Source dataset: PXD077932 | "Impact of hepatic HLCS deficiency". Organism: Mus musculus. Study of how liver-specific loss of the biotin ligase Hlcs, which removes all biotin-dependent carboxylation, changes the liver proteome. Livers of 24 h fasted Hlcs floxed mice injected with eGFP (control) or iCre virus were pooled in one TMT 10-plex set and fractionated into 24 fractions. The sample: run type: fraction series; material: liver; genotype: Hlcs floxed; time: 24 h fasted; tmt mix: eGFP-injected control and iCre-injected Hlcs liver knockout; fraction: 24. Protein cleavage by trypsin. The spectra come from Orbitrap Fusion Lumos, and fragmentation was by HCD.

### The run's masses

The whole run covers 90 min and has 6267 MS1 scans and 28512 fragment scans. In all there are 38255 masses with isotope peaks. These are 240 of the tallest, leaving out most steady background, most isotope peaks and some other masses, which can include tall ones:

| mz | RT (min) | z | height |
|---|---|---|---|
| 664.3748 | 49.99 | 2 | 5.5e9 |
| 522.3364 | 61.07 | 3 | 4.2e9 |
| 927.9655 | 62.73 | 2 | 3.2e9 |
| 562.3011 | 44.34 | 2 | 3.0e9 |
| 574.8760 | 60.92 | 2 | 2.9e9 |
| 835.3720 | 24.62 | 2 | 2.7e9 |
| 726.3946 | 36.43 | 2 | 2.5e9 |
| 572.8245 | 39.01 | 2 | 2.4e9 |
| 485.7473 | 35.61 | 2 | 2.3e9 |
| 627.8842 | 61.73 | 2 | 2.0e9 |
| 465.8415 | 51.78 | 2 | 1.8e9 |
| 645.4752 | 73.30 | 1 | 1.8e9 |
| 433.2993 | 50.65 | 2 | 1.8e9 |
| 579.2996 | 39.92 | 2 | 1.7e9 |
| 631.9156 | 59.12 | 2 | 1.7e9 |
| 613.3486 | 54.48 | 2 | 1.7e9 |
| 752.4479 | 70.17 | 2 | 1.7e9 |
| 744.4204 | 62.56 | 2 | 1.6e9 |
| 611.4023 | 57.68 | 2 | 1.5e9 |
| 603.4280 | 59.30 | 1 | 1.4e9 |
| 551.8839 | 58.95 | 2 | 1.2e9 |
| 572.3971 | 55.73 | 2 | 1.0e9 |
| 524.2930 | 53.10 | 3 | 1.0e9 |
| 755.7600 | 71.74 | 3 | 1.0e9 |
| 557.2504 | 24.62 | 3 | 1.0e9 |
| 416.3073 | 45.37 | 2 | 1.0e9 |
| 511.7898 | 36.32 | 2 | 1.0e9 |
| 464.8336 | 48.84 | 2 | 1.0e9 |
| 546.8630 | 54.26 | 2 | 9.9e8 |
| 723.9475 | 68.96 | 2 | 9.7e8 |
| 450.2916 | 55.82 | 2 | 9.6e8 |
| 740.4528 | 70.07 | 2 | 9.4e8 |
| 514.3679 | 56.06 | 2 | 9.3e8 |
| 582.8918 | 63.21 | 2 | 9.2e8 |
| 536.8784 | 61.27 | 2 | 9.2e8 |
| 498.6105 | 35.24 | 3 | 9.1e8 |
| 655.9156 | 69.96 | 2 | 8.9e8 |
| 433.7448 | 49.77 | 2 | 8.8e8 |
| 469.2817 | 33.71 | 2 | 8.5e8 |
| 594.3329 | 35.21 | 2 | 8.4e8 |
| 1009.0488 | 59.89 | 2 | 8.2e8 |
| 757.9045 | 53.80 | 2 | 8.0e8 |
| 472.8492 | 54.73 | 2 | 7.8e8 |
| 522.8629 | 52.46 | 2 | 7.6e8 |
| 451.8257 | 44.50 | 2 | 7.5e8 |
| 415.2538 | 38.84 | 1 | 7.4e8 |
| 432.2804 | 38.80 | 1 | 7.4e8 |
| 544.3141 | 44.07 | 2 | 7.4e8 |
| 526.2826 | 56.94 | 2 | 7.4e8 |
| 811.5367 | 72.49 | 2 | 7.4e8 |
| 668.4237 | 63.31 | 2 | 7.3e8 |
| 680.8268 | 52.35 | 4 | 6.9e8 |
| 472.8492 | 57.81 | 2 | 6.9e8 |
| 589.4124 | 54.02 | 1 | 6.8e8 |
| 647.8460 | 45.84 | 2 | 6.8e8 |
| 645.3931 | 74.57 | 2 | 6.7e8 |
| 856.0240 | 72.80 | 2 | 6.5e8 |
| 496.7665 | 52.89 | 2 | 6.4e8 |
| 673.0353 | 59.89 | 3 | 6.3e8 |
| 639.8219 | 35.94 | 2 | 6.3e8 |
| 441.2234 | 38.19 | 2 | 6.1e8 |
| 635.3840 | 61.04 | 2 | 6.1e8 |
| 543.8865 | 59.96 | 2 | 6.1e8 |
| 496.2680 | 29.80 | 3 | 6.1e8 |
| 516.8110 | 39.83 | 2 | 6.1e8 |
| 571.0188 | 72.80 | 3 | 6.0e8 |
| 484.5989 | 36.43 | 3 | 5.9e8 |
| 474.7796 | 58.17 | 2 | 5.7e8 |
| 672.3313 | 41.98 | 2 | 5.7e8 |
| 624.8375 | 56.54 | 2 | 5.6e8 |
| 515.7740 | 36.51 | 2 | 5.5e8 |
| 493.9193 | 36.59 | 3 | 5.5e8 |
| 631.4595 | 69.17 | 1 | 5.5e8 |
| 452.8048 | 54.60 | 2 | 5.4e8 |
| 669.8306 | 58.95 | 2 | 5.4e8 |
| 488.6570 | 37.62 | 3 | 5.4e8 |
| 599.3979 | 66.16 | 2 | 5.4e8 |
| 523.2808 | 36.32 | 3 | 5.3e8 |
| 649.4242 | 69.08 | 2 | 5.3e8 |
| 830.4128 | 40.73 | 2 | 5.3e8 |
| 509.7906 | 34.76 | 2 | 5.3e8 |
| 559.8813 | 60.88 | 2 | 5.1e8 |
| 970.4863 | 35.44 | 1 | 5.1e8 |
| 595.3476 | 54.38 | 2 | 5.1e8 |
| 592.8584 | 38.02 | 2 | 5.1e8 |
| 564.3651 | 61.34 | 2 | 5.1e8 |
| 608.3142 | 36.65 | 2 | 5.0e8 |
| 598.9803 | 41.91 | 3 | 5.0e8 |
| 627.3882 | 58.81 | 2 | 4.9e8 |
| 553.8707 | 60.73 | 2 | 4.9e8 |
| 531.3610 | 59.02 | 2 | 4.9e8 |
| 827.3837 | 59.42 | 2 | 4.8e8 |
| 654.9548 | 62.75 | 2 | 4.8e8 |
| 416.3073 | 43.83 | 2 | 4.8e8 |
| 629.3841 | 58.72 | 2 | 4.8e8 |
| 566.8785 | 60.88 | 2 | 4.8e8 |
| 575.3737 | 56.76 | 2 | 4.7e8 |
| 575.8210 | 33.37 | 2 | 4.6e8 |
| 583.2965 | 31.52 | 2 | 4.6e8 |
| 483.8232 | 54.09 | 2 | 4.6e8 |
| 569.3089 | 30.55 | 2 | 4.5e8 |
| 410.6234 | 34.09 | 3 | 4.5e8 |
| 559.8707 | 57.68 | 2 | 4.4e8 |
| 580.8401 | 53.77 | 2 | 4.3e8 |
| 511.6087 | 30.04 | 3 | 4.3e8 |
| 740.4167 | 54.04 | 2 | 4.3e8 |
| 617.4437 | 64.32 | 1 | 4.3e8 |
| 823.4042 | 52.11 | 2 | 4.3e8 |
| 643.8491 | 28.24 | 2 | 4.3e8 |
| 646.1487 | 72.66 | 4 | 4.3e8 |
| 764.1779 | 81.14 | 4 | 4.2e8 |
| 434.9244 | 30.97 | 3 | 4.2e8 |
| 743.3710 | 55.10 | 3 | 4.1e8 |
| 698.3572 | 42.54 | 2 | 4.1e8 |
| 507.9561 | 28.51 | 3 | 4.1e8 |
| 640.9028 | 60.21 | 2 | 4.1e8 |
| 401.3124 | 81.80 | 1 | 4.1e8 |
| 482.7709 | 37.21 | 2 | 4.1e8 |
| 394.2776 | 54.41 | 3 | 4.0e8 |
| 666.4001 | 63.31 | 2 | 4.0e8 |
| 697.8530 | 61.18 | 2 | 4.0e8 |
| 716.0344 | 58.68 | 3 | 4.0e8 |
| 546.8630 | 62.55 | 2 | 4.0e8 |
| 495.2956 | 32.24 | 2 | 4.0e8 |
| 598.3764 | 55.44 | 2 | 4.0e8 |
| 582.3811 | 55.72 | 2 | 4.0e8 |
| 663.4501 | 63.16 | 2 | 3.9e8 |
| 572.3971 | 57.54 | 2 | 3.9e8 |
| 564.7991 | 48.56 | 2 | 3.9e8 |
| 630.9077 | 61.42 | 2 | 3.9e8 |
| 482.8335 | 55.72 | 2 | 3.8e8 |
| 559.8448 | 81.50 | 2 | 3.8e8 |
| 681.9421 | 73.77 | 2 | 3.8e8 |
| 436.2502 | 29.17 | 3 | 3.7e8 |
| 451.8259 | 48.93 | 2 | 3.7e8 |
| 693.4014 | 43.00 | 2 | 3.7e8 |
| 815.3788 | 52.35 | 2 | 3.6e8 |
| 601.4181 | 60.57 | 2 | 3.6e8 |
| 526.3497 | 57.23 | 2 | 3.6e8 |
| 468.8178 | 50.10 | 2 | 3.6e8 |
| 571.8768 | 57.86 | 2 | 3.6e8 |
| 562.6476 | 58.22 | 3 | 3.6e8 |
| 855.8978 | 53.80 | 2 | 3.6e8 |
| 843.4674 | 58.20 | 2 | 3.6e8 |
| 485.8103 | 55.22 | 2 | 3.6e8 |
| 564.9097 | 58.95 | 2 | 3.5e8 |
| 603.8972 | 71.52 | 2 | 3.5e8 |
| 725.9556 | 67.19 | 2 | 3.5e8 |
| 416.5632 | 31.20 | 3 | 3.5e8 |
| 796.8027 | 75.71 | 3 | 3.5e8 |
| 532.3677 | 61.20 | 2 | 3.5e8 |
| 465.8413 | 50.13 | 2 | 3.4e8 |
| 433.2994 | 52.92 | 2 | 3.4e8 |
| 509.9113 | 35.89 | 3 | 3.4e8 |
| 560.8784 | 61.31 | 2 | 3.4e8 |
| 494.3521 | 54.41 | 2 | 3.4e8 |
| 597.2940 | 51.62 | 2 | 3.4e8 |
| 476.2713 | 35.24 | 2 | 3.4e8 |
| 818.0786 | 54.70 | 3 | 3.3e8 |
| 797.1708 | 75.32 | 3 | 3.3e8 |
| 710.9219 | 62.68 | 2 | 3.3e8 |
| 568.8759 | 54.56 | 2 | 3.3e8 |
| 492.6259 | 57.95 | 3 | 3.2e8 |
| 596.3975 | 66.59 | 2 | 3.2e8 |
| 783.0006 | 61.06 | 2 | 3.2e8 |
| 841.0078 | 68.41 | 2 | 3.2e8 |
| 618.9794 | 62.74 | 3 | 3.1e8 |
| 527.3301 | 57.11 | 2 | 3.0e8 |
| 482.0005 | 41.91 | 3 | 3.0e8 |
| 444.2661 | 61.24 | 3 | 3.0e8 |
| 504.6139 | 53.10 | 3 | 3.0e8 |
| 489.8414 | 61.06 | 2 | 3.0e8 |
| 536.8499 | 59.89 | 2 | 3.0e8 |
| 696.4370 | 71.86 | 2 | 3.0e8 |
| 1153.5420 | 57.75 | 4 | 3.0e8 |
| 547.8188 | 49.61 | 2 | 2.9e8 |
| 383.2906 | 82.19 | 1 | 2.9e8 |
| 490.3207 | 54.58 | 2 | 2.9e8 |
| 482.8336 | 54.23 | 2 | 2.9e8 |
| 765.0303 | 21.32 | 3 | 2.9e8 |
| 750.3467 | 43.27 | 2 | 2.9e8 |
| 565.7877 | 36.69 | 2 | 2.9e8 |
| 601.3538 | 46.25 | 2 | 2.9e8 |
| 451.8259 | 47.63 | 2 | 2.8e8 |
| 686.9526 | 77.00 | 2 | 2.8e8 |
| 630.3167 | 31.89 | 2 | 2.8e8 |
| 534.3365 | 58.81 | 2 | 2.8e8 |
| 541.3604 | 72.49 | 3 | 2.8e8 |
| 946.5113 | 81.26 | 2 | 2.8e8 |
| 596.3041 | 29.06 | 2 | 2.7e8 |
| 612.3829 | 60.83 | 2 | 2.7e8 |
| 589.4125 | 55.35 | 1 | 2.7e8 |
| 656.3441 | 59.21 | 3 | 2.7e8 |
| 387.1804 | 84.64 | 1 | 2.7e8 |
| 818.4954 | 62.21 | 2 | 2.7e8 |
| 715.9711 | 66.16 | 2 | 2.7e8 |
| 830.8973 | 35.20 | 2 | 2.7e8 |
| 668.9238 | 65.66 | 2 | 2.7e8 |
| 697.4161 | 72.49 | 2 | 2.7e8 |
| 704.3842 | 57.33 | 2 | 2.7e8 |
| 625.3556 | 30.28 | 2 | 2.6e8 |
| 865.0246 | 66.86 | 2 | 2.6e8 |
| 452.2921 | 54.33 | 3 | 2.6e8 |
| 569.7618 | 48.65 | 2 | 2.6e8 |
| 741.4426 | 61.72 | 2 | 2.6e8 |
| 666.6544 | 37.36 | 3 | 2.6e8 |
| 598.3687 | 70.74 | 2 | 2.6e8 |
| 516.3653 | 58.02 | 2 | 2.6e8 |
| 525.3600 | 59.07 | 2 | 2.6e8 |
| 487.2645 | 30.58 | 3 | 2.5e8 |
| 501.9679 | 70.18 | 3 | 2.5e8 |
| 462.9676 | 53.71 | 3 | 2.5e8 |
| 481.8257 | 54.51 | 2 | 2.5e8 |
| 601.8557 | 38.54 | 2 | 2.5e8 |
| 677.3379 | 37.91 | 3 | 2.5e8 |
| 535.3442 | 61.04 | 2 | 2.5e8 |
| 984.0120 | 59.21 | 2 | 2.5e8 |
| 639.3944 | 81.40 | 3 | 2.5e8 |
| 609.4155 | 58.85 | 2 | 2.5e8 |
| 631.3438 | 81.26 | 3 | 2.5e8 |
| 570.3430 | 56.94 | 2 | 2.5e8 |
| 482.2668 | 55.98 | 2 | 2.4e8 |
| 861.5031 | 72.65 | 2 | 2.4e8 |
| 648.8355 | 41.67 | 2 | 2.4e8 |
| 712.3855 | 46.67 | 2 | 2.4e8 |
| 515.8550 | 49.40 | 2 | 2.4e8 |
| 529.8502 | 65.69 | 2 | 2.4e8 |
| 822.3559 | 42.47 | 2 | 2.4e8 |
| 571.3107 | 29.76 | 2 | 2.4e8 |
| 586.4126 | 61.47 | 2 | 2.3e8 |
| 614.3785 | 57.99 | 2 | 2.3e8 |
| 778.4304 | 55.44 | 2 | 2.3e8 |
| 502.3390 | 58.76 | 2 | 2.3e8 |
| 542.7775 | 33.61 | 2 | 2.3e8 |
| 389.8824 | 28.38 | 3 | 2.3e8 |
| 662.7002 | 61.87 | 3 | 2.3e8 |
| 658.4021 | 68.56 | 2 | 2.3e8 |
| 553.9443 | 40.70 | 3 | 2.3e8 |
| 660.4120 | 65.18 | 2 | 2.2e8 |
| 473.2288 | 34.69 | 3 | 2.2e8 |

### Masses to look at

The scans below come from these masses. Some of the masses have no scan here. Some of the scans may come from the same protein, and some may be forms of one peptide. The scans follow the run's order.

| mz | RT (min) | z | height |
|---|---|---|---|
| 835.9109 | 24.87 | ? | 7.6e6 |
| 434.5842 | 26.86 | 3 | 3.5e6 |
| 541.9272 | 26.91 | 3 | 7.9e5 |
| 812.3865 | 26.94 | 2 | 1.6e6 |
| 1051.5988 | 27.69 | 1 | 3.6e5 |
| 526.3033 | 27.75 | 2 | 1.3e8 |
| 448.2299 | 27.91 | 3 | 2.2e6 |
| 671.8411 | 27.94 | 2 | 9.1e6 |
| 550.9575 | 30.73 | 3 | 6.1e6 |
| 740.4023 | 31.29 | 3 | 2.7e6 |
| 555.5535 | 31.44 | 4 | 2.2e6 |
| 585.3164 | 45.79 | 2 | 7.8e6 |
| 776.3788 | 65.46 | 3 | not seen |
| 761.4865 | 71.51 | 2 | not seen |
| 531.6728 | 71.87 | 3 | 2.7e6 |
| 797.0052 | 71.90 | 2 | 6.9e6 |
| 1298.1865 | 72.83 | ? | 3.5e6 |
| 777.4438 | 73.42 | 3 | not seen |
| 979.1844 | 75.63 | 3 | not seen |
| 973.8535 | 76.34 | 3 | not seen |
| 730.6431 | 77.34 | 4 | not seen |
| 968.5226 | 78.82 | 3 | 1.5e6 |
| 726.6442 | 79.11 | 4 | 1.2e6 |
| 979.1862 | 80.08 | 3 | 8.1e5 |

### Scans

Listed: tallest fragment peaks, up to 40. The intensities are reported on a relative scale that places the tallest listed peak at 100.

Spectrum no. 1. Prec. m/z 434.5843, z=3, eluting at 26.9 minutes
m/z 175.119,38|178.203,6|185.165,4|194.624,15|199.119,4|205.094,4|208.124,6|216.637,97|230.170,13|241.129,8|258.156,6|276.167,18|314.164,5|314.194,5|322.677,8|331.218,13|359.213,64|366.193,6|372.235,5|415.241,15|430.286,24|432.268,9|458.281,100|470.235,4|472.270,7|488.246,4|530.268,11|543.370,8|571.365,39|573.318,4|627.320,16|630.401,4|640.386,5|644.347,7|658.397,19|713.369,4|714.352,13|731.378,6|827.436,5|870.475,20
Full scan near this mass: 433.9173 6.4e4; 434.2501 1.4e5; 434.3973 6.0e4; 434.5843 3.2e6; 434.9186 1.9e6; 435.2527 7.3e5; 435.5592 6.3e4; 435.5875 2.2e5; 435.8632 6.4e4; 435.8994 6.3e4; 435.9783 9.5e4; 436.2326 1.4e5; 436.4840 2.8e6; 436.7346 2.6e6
Proposed peptides:
  (+229.16)-EVISPDTRR (prob. 0.99)
Source protein: NADH-cytochrome b5 reductase 3 (Cyb5r3, Q9DCN2)
Fragment ions: y1 at 175.12, y3-NH3 2+ at 208.12, y3 2+ at 216.64, cleaved tag at 230.17, internal TR at 258.16, y5-NH3 2+ at 314.16, y2-NH3 at 314.19, y5 2+ at 322.68, y2 at 331.22, b1 at 359.21, y6 2+ at 366.19, y3-NH3 at 415.24, a2 at 430.29, y3 at 432.27, b2 at 458.28, internal PDTR at 470.24, y8 2+ at 472.27, y4-NH3 at 530.27, a3 at 543.37, b3 at 571.37, y5-NH3 at 627.32, a4 at 630.40, b4-H2O at 640.39, y5 at 644.35, b4 at 658.40, y6-H2O at 713.37, y6-NH3 at 714.35, y6 at 731.38, y7-NH3 at 827.44, b6 at 870.48

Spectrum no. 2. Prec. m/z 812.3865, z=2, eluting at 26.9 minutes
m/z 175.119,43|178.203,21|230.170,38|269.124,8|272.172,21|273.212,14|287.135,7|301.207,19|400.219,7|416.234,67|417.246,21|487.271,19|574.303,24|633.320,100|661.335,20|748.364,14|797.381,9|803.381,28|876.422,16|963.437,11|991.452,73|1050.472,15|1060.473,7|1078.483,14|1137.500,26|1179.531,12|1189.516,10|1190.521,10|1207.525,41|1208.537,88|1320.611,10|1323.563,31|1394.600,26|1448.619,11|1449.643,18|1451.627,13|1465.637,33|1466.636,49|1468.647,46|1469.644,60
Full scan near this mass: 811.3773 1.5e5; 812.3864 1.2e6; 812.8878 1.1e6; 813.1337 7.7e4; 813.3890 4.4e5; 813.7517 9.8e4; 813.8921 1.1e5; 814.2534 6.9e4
Proposed peptides:
  (+229.16)-ADASSSQDSELER (prob. 0.99)
Source protein: Protein phosphatase EYA3 (Eya3, P97480)
Fragment ions: y1 at 175.12, cleaved tag at 230.17, a1 at 273.21, y2-NH3 at 287.14, b1 at 301.21, y3-NH3 at 400.22, b2 at 416.23, y3 at 417.25, b3 at 487.27, b4 at 574.30, y5 at 633.32, b5 at 661.34, b6 at 748.36, p-H2O 2+ at 803.38, b7 at 876.42, y8 at 963.44, b8 at 991.45, y9 at 1050.47, b9-H2O at 1060.47, b9 at 1078.48, y10 at 1137.50, a10 at 1179.53, b10-H2O at 1189.52, b10-H2O iso1 at 1190.52, b10 at 1207.53, y11 at 1208.54, b11 at 1320.61, y12 at 1323.56, b12 at 1449.64

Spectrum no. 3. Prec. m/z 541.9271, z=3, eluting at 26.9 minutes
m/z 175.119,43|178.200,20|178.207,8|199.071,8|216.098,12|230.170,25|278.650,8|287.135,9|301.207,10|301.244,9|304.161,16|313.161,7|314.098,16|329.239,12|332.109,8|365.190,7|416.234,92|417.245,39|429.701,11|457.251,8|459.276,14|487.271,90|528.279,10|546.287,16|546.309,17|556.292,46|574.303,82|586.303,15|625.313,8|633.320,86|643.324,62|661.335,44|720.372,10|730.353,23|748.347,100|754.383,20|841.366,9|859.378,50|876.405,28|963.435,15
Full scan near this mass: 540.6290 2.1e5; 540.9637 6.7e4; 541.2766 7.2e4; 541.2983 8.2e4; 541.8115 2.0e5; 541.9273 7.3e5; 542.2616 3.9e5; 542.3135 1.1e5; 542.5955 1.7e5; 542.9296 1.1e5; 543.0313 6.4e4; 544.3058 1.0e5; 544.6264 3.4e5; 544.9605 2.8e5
The same neutral mass as scan 2, in a different charge state and at about the same time. Recurring here: scan 2's b2, b3, b4, b5, y1, y3, y5 and y8.
Proposed peptides:
  (+229.16)-ADASSSQDSELER (prob. 0.99)
Source protein: Protein phosphatase EYA3 (Eya3, P97480)
Fragment ions: y1 at 175.12, internal SQ at 216.10, cleaved tag at 230.17, y2-NH3 at 287.14, b1 at 301.21, y2 at 304.16, internal DSE-H2O at 314.10, internal DSE at 332.11, b2 at 416.23, y3 at 417.25, y7-H2O 2+ at 429.70, a3 at 459.28, b3 at 487.27, y4-H2O at 528.28, y4 at 546.29, a4 at 546.31, b4-H2O at 556.29, b4 at 574.30, y5 at 633.32, b5-H2O at 643.32, b5 at 661.34, b6-H2O at 730.35, y6 at 748.35, y7-NH3 at 859.38, y7 at 876.41, y8 at 963.44

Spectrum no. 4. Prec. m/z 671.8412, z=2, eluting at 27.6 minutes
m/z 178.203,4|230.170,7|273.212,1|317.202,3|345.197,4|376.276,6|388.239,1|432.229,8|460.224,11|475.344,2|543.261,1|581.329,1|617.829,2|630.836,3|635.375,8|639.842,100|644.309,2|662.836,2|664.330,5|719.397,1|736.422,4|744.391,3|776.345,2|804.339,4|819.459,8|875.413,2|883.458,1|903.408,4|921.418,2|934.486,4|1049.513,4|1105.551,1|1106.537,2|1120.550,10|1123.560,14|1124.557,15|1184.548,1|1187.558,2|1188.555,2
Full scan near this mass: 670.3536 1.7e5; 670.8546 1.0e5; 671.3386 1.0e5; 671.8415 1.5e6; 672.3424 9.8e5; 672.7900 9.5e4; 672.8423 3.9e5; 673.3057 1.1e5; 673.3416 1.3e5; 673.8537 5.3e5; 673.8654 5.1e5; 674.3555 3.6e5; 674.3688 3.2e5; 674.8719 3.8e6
Proposed peptides:
  (+229.16)-DDM(+15.99)TC(+57.02)VK(+229.16) (prob. 0.99)
Source protein: 4-trimethylaminobutyraldehyde dehydrogenase (Aldh9a1, Q9JLJ2)
Fragment ions: cleaved tag at 230.17, a1 at 317.20, b1 at 345.20, y1 at 376.28, a2 at 432.23, b2 at 460.22, y2 at 475.34, b3-CH4SO at 543.26, y3 at 635.38, p-CH4SO 2+ at 639.84, b4-CH4SO at 644.31, p-H2O 2+ at 662.84, y4-NH3 at 719.40, y4 at 736.42, b5-CH4SO at 804.34, y5-CH4SO at 819.46, y5 at 883.46, b6-CH4SO at 903.41, y6-CH4SO at 934.49

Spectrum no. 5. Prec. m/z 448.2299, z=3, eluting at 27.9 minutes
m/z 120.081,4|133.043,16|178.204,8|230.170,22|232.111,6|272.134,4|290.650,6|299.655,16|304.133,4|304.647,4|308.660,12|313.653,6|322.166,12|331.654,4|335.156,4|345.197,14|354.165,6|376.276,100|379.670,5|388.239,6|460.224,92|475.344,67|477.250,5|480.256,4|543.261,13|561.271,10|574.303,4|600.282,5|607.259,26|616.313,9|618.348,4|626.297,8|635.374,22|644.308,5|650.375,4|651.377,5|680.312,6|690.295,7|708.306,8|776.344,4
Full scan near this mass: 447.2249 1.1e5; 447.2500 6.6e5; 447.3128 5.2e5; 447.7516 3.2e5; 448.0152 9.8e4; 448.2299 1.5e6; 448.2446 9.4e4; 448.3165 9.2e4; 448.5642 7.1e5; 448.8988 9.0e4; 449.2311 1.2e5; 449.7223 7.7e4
The same neutral mass as scan 4, in a different charge state and at about the same time. Recurring here: that scan's b1, b2, y1, y2 and y3.
Proposed peptides:
  (+229.16)-DDM(+15.99)TC(+57.02)VK(+229.16) (prob. 0.99)
Source protein: 4-trimethylaminobutyraldehyde dehydrogenase (Aldh9a1, Q9JLJ2)
Fragment ions: immonium C(cam) at 133.04, cleaved tag at 230.17, b1 at 345.20, y1 at 376.28, b2 at 460.22, y2 at 475.34, b3-CH4SO at 543.26, b3 at 607.26, y3-NH3 at 618.35, y3 at 635.37, b4-CH4SO at 644.31, a4 at 680.31, b4-H2O at 690.30, b4 at 708.31

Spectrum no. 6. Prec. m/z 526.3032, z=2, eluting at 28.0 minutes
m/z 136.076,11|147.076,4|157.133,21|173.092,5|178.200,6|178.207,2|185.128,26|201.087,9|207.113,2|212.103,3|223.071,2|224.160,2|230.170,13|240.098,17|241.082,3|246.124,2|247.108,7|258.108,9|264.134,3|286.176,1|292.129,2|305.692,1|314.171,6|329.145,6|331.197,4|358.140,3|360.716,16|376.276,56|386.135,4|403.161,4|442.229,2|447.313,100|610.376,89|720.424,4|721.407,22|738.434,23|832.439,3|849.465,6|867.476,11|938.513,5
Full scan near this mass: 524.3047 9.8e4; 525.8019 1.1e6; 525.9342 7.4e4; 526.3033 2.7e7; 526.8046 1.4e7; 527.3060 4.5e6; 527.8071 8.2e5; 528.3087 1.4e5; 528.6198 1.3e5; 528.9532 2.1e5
Proposed peptides:
  LAEQYAK(+229.16) (prob. 0.99)
Source protein: Ornithine transcarbamylase, mitochondrial (Otc, P11725)
Fragment ions: immonium Y at 136.08, a2 at 157.13, internal AE-CO at 173.09, b2 at 185.13, internal AE at 201.09, cleaved tag at 230.17, internal EQ-H2O at 240.10, internal EQ at 258.11, internal QY-CO at 264.13, a3 at 286.18, internal QY at 292.13, b3 at 314.17, internal AEQ at 329.15, y1 at 376.28, b4 at 442.23, y2 at 447.31, y3 at 610.38, y4-H2O at 720.42, y4-NH3 at 721.41, y4 at 738.43, y5-H2O at 849.47, y5 at 867.48, y6 at 938.51

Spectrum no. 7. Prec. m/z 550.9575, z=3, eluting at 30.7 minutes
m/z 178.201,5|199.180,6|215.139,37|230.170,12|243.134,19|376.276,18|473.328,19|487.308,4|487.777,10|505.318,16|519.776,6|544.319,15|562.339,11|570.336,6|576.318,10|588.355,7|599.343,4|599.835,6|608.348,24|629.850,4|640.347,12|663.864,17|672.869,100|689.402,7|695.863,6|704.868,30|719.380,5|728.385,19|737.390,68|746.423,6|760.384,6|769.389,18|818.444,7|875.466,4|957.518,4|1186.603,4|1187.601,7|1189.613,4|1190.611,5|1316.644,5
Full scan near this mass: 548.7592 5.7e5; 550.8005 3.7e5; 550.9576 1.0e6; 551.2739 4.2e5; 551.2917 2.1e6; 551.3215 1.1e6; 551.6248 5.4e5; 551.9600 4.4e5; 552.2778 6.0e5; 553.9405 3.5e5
Proposed peptides:
  LEEQLRETM(+15.99)EK(+229.16) (prob. 0.99)
Source protein: GrpE protein homolog 1, mitochondrial (Grpel1, Q99LP6)
Fragment ions: a2 at 215.14, cleaved tag at 230.17, b2 at 243.13, y1 at 376.28, y2-H2O at 487.31, y6-CH4SO 2+ at 487.78, y2 at 505.32, y6 2+ at 519.78, y7-CH4SO 2+ at 544.32, y7 2+ at 576.32, y3-CH4SO at 588.36, y8-CH4SO 2+ at 608.35, y8 2+ at 640.35, y9-CH4SO 2+ at 672.87, y4-CH4SO at 689.40, y9-H2O 2+ at 695.86, y9 2+ at 704.87, y10-CH4SO 2+ at 737.39, y10-H2O 2+ at 760.38, y10 2+ at 769.39, y5-CH4SO at 818.44

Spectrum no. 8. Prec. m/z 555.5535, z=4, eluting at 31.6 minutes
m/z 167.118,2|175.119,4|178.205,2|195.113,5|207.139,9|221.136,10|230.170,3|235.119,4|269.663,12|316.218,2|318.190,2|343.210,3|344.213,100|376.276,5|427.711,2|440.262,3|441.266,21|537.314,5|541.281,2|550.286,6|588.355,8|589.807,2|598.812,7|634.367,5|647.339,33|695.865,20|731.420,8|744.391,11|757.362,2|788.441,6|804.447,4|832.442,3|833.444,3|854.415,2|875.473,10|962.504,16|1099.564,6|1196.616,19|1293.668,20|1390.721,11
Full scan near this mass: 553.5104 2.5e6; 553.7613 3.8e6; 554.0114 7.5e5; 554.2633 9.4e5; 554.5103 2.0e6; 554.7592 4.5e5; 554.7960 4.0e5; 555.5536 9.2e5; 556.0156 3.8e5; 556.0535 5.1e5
Proposed peptides:
  (+229.16)-GGPPPPPPPPHSSGPPPPPAR (prob. 0.99)
Source protein: Actin nucleation-promoting factor WASL (Wasl, Q91YD9)
Fragment ions: internal PP-CO at 167.12, y1 at 175.12, internal PP at 195.11, cleaved tag at 230.17, internal PH at 235.12, a2 at 316.22, y3 at 343.21, b2 at 344.21, y4 at 440.26, b3 at 441.27, y5 at 537.31, y11-H2O 2+ at 541.28, y11 2+ at 550.29, y12-H2O 2+ at 589.81, y12 2+ at 598.81, y6 at 634.37, y13 2+ at 647.34, y14 2+ at 695.87, y7 at 731.42, y15 2+ at 744.39, y8 at 788.44, y17-H2O 2+ at 832.44, y9 at 875.47, y10 at 962.50, y11 at 1099.56, y12 at 1196.62, y13 at 1293.67, y14 at 1390.72

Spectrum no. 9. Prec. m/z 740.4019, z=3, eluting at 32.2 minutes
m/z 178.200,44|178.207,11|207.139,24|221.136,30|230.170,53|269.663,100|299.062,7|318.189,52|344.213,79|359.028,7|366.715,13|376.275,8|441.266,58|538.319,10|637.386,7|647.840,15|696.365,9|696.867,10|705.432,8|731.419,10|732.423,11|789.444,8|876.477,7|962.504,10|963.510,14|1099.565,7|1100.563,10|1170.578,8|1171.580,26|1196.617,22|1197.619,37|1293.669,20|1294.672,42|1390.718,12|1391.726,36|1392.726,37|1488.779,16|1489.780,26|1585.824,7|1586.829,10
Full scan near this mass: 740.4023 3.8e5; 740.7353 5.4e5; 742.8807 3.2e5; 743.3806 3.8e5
The same neutral mass as scan 8, at another charge. Shared peaks include that scan's b2, b3, y7, y10, y11, y12, y13 and y14.
Proposed peptides:
  (+229.16)-GGPPPPPPPPHSSGPPPPPAR (prob. 0.99)
Source protein: Actin nucleation-promoting factor WASL (Wasl, Q91YD9)
Fragment ions: cleaved tag at 230.17, b2 at 344.21, b3 at 441.27, b4 at 538.32, y7 at 731.42, b6 at 732.42, y10 at 962.50, y11 at 1099.57, y12 at 1196.62, y13 at 1293.67, y14 at 1390.72, b14 at 1488.78, b14 iso1 at 1489.78, b15 at 1585.82, b15 iso1 at 1586.83

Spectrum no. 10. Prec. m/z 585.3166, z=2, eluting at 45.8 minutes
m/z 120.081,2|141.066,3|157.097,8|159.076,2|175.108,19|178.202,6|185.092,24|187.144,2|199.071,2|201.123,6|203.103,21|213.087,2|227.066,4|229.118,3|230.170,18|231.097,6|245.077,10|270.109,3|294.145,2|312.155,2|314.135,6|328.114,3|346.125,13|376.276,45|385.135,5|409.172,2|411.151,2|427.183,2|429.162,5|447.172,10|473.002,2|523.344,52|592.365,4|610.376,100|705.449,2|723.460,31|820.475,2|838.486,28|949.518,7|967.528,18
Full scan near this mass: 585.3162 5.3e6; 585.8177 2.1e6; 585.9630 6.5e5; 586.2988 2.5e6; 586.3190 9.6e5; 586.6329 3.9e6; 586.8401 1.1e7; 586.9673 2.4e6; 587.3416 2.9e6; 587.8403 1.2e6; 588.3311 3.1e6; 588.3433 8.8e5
Proposed peptides:
  TETDLSFK(+229.16) (prob. 0.99)
Source protein: Proto-oncogene tyrosine-protein kinase Src (Src, P05480)
Fragment ions: immonium F at 120.08, internal LS at 201.12, a2 at 203.10, b2-H2O at 213.09, internal DL at 229.12, cleaved tag at 230.17, b2 at 231.10, b3-H2O at 314.14, internal ETD-H2O at 328.11, internal ETD at 346.13, y1 at 376.28, b4-H2O at 429.16, b4 at 447.17, y2 at 523.34, y3-H2O at 592.37, y3 at 610.38, y4-H2O at 705.45, y4 at 723.46, y5-H2O at 820.48, y5 at 838.49

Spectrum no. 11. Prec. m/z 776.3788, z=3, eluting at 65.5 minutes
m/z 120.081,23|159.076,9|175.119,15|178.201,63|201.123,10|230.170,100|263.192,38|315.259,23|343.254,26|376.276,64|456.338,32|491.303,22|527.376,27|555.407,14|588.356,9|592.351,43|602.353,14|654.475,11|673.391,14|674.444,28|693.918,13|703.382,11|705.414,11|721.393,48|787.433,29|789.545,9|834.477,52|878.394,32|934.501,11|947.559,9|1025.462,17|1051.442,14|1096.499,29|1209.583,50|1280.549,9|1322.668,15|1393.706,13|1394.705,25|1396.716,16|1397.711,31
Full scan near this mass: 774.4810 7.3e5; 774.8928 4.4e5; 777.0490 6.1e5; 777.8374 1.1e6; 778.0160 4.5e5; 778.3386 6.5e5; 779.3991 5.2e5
Proposed peptides:
  (+229.16)-GALMANFLTQGQVC(+57.02)C(+57.02)NGTR (prob. 0.85)
Source protein: 4-trimethylaminobutyraldehyde dehydrogenase (Aldh9a1, Q9JLJ2)
Fragment ions: immonium F at 120.08, y1 at 175.12, cleaved tag at 230.17, b4 at 602.35, b5 at 673.39, b6 at 787.43, b7 at 934.50, y9 at 1051.44, y11 at 1280.55

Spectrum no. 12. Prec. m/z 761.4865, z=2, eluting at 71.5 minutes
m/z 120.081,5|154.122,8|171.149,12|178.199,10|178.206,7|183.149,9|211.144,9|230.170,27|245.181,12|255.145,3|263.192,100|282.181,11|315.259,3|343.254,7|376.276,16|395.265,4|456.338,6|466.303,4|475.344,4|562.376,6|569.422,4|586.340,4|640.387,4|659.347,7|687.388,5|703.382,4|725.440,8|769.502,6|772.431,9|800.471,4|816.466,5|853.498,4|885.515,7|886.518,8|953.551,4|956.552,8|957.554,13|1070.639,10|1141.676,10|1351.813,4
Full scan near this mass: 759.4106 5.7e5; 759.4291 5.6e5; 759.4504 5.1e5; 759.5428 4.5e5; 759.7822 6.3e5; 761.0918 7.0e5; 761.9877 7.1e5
Proposed peptides:
  (+229.16)-LLLAEIYTK(+229.16) (prob. 0.75)
Source protein: 4-trimethylaminobutyraldehyde dehydrogenase (Aldh9a1, Q9JLJ2), if the peptide is right
Fragment ions: cleaved tag at 230.17, a1 at 315.26, b1 at 343.25, y1 at 376.28, b2 at 456.34, b3 at 569.42, y3 at 640.39, b5 at 769.50, y6 at 953.55

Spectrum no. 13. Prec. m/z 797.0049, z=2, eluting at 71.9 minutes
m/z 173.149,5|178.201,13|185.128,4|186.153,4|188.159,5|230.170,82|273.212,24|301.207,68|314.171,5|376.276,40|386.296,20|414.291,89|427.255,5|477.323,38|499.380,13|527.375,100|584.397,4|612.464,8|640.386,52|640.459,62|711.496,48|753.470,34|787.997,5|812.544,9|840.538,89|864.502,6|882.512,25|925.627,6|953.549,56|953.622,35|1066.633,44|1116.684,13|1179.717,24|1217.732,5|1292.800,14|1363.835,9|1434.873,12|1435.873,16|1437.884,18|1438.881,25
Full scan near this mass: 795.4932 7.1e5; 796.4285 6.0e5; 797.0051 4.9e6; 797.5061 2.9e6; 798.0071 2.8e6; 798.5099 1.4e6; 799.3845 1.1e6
Proposed peptides:
  (+229.16)-ALLLAEIYTK(+229.16) (prob. 0.99)
Source protein: 4-trimethylaminobutyraldehyde dehydrogenase (Aldh9a1, Q9JLJ2)
Fragment ions: internal LA at 185.13, cleaved tag at 230.17, a1 at 273.21, b1 at 301.21, internal LAE at 314.17, y1 at 376.28, a2 at 386.30, b2 at 414.29, internal LLAE at 427.26, y2 at 477.32, a3 at 499.38, b3 at 527.38, a4 at 612.46, y3 at 640.39, b4 at 640.46, b5 at 711.50, y4 at 753.47, p-H2O 2+ at 788.00, a6 at 812.54, b6 at 840.54, y5-H2O at 864.50, y5 at 882.51, a7 at 925.63, y6 at 953.55, b7 at 953.62, y7 at 1066.63, b8 at 1116.68, y8 at 1179.72, b9 at 1217.73, y9 at 1292.80

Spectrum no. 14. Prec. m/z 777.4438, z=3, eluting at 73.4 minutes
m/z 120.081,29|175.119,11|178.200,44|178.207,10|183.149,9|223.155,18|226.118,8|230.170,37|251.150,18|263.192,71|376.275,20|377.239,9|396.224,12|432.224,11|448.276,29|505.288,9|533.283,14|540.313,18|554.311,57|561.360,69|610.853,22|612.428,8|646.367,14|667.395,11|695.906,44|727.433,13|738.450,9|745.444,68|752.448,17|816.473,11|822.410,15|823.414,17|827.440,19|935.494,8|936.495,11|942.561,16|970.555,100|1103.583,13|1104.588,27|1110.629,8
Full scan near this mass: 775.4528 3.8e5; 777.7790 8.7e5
Proposed peptides:
  (+229.16)-FALPSPQHILGLPIGQHIY (prob. 0.99)
Source protein: NADH-cytochrome b5 reductase 3 (Cyb5r3, Q9DCN2)
Fragment ions: immonium F at 120.08, internal HI-CO at 223.16, internal PQ at 226.12, cleaved tag at 230.17, internal HI at 251.15, b1 at 377.24, internal PIGQ at 396.22, y3 at 432.22, b2 at 448.28, internal PIGQH at 533.28, b8 2+ at 554.31, b3 at 561.36, b9 2+ at 610.85, internal PQHILG at 646.37, b10 2+ at 667.40, b11 2+ at 695.91, b5-H2O at 727.43, b5 at 745.44, b12 2+ at 752.45, y7 at 827.44, a7 at 942.56, b7 at 970.56, y10 at 1110.63

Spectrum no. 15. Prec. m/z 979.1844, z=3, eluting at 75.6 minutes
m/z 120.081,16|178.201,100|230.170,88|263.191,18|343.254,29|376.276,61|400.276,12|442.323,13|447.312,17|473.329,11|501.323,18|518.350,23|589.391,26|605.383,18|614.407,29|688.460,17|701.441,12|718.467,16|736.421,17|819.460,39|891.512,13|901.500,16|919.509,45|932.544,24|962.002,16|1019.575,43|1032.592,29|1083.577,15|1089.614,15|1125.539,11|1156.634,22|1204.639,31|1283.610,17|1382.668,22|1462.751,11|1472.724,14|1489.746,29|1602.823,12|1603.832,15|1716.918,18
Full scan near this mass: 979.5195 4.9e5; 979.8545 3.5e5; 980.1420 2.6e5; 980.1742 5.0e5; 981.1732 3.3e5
Proposed peptides:
  (+229.16)-GLTLSW(+31.99)IGDGNNILHSIM(+15.99)MSAAK(+229.16) (prob. 0.90)
Source protein: Ornithine transcarbamylase, mitochondrial (Otc, P11725)
Fragment ions: cleaved tag at 230.17, y1 at 376.28, b2 at 400.28, y2 at 447.31, a3 at 473.33, b3 at 501.32, y3 at 518.35, y4 at 605.38, b4 at 614.41, b5 at 701.44, y5 at 736.42, y6-CH4SO at 819.46, a6 at 891.51, b6-H2O at 901.50, b6 at 919.51, y7-CH4SO at 932.54, b16-NH3 2+ at 962.00, y8-CH4SO at 1019.58, b7 at 1032.59, y8 at 1083.58, b8 at 1089.61, y9-CH4SO at 1156.63, b9 at 1204.64, b12-NH3 at 1472.72, b12 at 1489.75, b13 at 1602.82, b13 iso1 at 1603.83

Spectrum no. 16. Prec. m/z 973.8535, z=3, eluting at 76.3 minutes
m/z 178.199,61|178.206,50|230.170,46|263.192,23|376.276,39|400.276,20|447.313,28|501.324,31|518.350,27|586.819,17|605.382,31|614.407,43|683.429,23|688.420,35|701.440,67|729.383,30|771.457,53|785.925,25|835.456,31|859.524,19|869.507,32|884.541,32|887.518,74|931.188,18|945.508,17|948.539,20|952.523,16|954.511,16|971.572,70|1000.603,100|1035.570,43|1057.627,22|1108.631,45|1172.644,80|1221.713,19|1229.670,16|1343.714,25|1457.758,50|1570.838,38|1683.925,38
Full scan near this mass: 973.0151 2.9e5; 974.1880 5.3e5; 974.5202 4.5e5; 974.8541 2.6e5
Against scan 15, the neutral mass is about 15.99 Da lighter. The peaks in common include scan 15's b2, b3, b4, b5, y1, y2, y3 and y4.
Proposed peptides:
  (+229.16)-GLTLSWIGDGNNILHSIM(+15.99)M(+15.99)SAAK(+229.16) (prob. 0.99)
Source protein: Ornithine transcarbamylase, mitochondrial (Otc, P11725)
Fragment ions: cleaved tag at 230.17, y1 at 376.28, b2 at 400.28, y2 at 447.31, b3 at 501.32, y3 at 518.35, y4 at 605.38, b4 at 614.41, b5-H2O at 683.43, y5-CH4SO at 688.42, b5 at 701.44, y6-CH4SO at 835.46, a6 at 859.52, b6-H2O at 869.51, b6 at 887.52, b16-H2O 2+ at 945.51, y7-CH4SO at 948.54, p-CH4SO 3+ at 952.52, b16 2+ at 954.51, b7 at 1000.60, y8-CH4SO at 1035.57, b8 at 1057.63, b9 at 1172.64, b10 at 1229.67, b11 at 1343.71, b12 at 1457.76, b13 at 1570.84, b14 at 1683.93

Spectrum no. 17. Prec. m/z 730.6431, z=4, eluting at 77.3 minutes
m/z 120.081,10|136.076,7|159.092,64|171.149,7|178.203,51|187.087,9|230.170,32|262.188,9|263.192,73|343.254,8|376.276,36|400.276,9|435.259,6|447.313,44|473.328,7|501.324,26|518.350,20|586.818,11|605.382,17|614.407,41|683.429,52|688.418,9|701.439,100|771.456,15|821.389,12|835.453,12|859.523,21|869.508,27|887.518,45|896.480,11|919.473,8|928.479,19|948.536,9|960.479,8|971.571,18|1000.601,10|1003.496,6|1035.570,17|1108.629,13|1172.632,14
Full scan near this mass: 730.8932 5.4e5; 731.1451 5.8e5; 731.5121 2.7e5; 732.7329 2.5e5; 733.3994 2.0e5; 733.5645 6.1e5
The same neutral mass as scan 16, at another charge. Recurring here: scan 16's b4, b5, b6, b7, y1, y2, y3 and y4.
Proposed peptides:
  (+229.16)-GLTLSWIGDGNNILHSIM(+15.99)M(+15.99)SAAK(+229.16) (prob. 0.99)
Source protein: Ornithine transcarbamylase, mitochondrial (Otc, P11725)
Fragment ions: immonium W at 159.09, cleaved tag at 230.17, y1 at 376.28, b2 at 400.28, y2 at 447.31, a3 at 473.33, b3 at 501.32, y3 at 518.35, y4 at 605.38, b4 at 614.41, b5-H2O at 683.43, y5-CH4SO at 688.42, b5 at 701.44, y6-CH4SO at 835.45, a6 at 859.52, b6-H2O at 869.51, b6 at 887.52, y16-CH4SO 2+ at 928.48, y7-CH4SO at 948.54, y16 2+ at 960.48, b7 at 1000.60, y8-CH4SO at 1035.57, y9-CH4SO at 1172.63

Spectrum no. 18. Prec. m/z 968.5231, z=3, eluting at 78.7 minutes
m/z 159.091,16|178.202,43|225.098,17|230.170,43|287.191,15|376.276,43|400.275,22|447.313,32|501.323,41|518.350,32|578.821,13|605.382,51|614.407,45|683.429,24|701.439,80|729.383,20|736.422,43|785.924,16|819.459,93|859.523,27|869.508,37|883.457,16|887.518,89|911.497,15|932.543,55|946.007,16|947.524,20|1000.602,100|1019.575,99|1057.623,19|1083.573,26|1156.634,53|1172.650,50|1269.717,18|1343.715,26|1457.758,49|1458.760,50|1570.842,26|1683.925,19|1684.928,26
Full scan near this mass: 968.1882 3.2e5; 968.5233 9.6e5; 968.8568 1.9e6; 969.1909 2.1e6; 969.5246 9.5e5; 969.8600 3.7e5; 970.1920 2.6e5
Relative to scan 16, this peptide measures about 15.99 Da lighter. The peaks in common include scan 16's b11, b12, b13, b14, y1, y2, y3 and y4.
Proposed peptides:
  (+229.16)-GLTLSWIGDGNNILHSIM(+15.99)MSAAK(+229.16) (prob. 0.98)
Source protein: Ornithine transcarbamylase, mitochondrial (Otc, P11725)
Fragment ions: immonium W at 159.09, internal HS at 225.10, cleaved tag at 230.17, b1 at 287.19, y1 at 376.28, b2 at 400.28, y2 at 447.31, b3 at 501.32, y3 at 518.35, y4 at 605.38, b4 at 614.41, b5-H2O at 683.43, b5 at 701.44, y5 at 736.42, y6-CH4SO at 819.46, a6 at 859.52, b6-H2O at 869.51, y6 at 883.46, b6 at 887.52, y7-CH4SO at 932.54, b16-NH3 2+ at 946.01, b7 at 1000.60, y8-CH4SO at 1019.58, b8 at 1057.62, y8 at 1083.57, y9-CH4SO at 1156.63, b9 at 1172.65, y10-CH4SO at 1269.72, b11 at 1343.72, b12 at 1457.76, b12 iso1 at 1458.76, b13 at 1570.84, b14 at 1683.93, b14 iso1 at 1684.93

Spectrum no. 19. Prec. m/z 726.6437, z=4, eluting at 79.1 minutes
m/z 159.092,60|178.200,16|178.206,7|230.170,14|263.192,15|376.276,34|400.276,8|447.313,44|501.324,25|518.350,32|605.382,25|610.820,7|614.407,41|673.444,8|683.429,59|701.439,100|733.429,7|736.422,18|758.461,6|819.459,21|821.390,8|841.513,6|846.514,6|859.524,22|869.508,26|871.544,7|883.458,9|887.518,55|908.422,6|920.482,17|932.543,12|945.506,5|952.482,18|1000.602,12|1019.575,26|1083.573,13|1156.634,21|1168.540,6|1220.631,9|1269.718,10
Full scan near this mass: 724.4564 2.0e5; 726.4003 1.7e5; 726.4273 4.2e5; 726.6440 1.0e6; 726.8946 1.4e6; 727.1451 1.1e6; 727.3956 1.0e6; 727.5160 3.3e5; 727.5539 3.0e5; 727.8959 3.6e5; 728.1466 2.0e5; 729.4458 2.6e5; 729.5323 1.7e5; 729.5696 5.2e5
The same neutral mass as scan 18, at another charge and at about the same time. Shared peaks include scan 18's b7, y1, y2, y3, y4, y5, y6 and y8.
Proposed peptides:
  (+229.16)-GLTLSWIGDGNNILHSIM(+15.99)MSAAK(+229.16) (prob. 0.98)
Source protein: Ornithine transcarbamylase, mitochondrial (Otc, P11725)
Fragment ions: immonium W at 159.09, cleaved tag at 230.17, y1 at 376.28, b2 at 400.28, y2 at 447.31, b3 at 501.32, y3 at 518.35, y4 at 605.38, y9 2+ at 610.82, b4 at 614.41, a5 at 673.44, b5-H2O at 683.43, b5 at 701.44, y5 at 736.42, y6-CH4SO at 819.46, a6 at 859.52, b6-H2O at 869.51, y6 at 883.46, b6 at 887.52, y16-CH4SO 2+ at 920.48, y7-CH4SO at 932.54, b16-H2O 2+ at 945.51, y16 2+ at 952.48, b7 at 1000.60, y8-CH4SO at 1019.58, y8 at 1083.57, y9-CH4SO at 1156.63, y9 at 1220.63, y10-CH4SO at 1269.72

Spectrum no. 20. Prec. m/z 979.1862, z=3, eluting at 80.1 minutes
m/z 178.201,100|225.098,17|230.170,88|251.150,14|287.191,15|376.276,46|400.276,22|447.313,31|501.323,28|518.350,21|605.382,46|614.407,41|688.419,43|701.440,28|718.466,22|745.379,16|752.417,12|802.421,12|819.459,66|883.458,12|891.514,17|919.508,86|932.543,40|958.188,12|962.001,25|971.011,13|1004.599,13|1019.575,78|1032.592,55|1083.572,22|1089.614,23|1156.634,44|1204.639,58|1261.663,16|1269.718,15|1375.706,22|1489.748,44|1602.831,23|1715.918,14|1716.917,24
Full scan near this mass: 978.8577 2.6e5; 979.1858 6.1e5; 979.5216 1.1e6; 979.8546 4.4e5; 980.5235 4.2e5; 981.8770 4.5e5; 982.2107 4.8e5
Same precursor as scan 15, but 4 min later. A modification may sit on another residue here, which would move the fragments between the two sites. Shared peaks include that scan's b9, b12, b13, y1, y2, y3, y4 and y8.
Proposed peptides:
  (+229.16)-GLTLSW(+31.99)IGDGNNILHSIMM(+15.99)SAAK(+229.16) (prob. 0.85)
Source protein: Ornithine transcarbamylase, mitochondrial (Otc, P11725)
Fragment ions: internal HS at 225.10, cleaved tag at 230.17, internal LH at 251.15, b1 at 287.19, y1 at 376.28, b2 at 400.28, y2 at 447.31, b3 at 501.32, y3 at 518.35, y4 at 605.38, b4 at 614.41, y5-CH4SO at 688.42, b5 at 701.44, y5 at 752.42, y6-CH4SO at 819.46, y6 at 883.46, a6 at 891.51, b6 at 919.51, y7-CH4SO at 932.54, b16-NH3 2+ at 962.00, a7 at 1004.60, y8-CH4SO at 1019.58, b7 at 1032.59, y8 at 1083.57, b8 at 1089.61, y9-CH4SO at 1156.63, b9 at 1204.64, b10 at 1261.66, y10-CH4SO at 1269.72, b11 at 1375.71, b12 at 1489.75, b13 at 1602.83, b14 at 1715.92, b14 iso1 at 1716.92

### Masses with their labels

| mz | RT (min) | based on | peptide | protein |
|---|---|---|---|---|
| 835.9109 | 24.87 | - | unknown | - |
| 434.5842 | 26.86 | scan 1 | (+229.16)-EVISPDTRR | Cyb5r3 |
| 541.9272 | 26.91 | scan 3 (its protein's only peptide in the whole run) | (+229.16)-ADASSSQDSELER | Eya3 (rests on one peptide) |
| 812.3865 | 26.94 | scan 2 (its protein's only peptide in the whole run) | (+229.16)-ADASSSQDSELER | Eya3 (rests on one peptide) |
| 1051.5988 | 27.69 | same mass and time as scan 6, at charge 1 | LAEQYAK(+229.16) | Otc |
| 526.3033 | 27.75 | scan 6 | LAEQYAK(+229.16) | Otc |
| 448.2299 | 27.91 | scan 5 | (+229.16)-DDM(+15.99)TC(+57.02)VK(+229.16) | Aldh9a1 |
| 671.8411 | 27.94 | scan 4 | (+229.16)-DDM(+15.99)TC(+57.02)VK(+229.16) | Aldh9a1 |
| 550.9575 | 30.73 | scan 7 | LEEQLRETM(+15.99)EK(+229.16) | Grpel1 |
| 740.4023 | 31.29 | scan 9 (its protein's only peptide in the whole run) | (+229.16)-GGPPPPPPPPHSSGPPPPPAR | Wasl (rests on one peptide) |
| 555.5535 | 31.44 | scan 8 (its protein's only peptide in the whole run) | (+229.16)-GGPPPPPPPPHSSGPPPPPAR | Wasl (rests on one peptide) |
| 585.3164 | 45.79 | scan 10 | TETDLSFK(+229.16) | Src |
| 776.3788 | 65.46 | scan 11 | (+229.16)-GALMANFLTQGQVC(+57.02)C(+57.02)NGTR | Aldh9a1 |
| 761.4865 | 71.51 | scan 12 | (+229.16)-LLLAEIYTK(+229.16) (uncertain) | Aldh9a1, if the peptide is right |
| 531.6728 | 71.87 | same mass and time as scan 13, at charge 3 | (+229.16)-ALLLAEIYTK(+229.16) | Aldh9a1 |
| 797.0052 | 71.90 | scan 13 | (+229.16)-ALLLAEIYTK(+229.16) | Aldh9a1 |
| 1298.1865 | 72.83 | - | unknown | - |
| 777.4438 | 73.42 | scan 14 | (+229.16)-FALPSPQHILGLPIGQHIY | Cyb5r3 |
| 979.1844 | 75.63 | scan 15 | (+229.16)-GLTLSW(+31.99)IGDGNNILHSIM(+15.99)MSAAK(+229.16) | Otc |
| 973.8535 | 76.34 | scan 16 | (+229.16)-GLTLSWIGDGNNILHSIM(+15.99)M(+15.99)SAAK(+229.16) | Otc |
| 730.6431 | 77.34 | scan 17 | (+229.16)-GLTLSWIGDGNNILHSIM(+15.99)M(+15.99)SAAK(+229.16) | Otc |
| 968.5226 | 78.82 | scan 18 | (+229.16)-GLTLSWIGDGNNILHSIM(+15.99)MSAAK(+229.16) | Otc |
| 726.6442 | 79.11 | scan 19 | (+229.16)-GLTLSWIGDGNNILHSIM(+15.99)MSAAK(+229.16) | Otc |
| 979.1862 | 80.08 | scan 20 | (+229.16)-GLTLSW(+31.99)IGDGNNILHSIMM(+15.99)SAAK(+229.16) | Otc |

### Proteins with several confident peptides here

- Scans 1 and 14: 2 peptides of NADH-cytochrome b5 reductase 3 (Cyb5r3, Q9DCN2). These scans cover residues 51-59 and 62-80 of its 301 residues.
- Scans 4, 5, 11 and 13: 3 peptides of 4-trimethylaminobutyraldehyde dehydrogenase (Aldh9a1, Q9JLJ2). These scans cover residues 189-198, 275-293 and 383-389 of its 494 residues. Scan 12 may belong here too.
- Scans 6, 15, 16, 17, 18, 19 and 20: 2 peptides of Ornithine transcarbamylase, mitochondrial (Otc, P11725). These scans cover residues 188-210 and 232-238 of its 354 residues.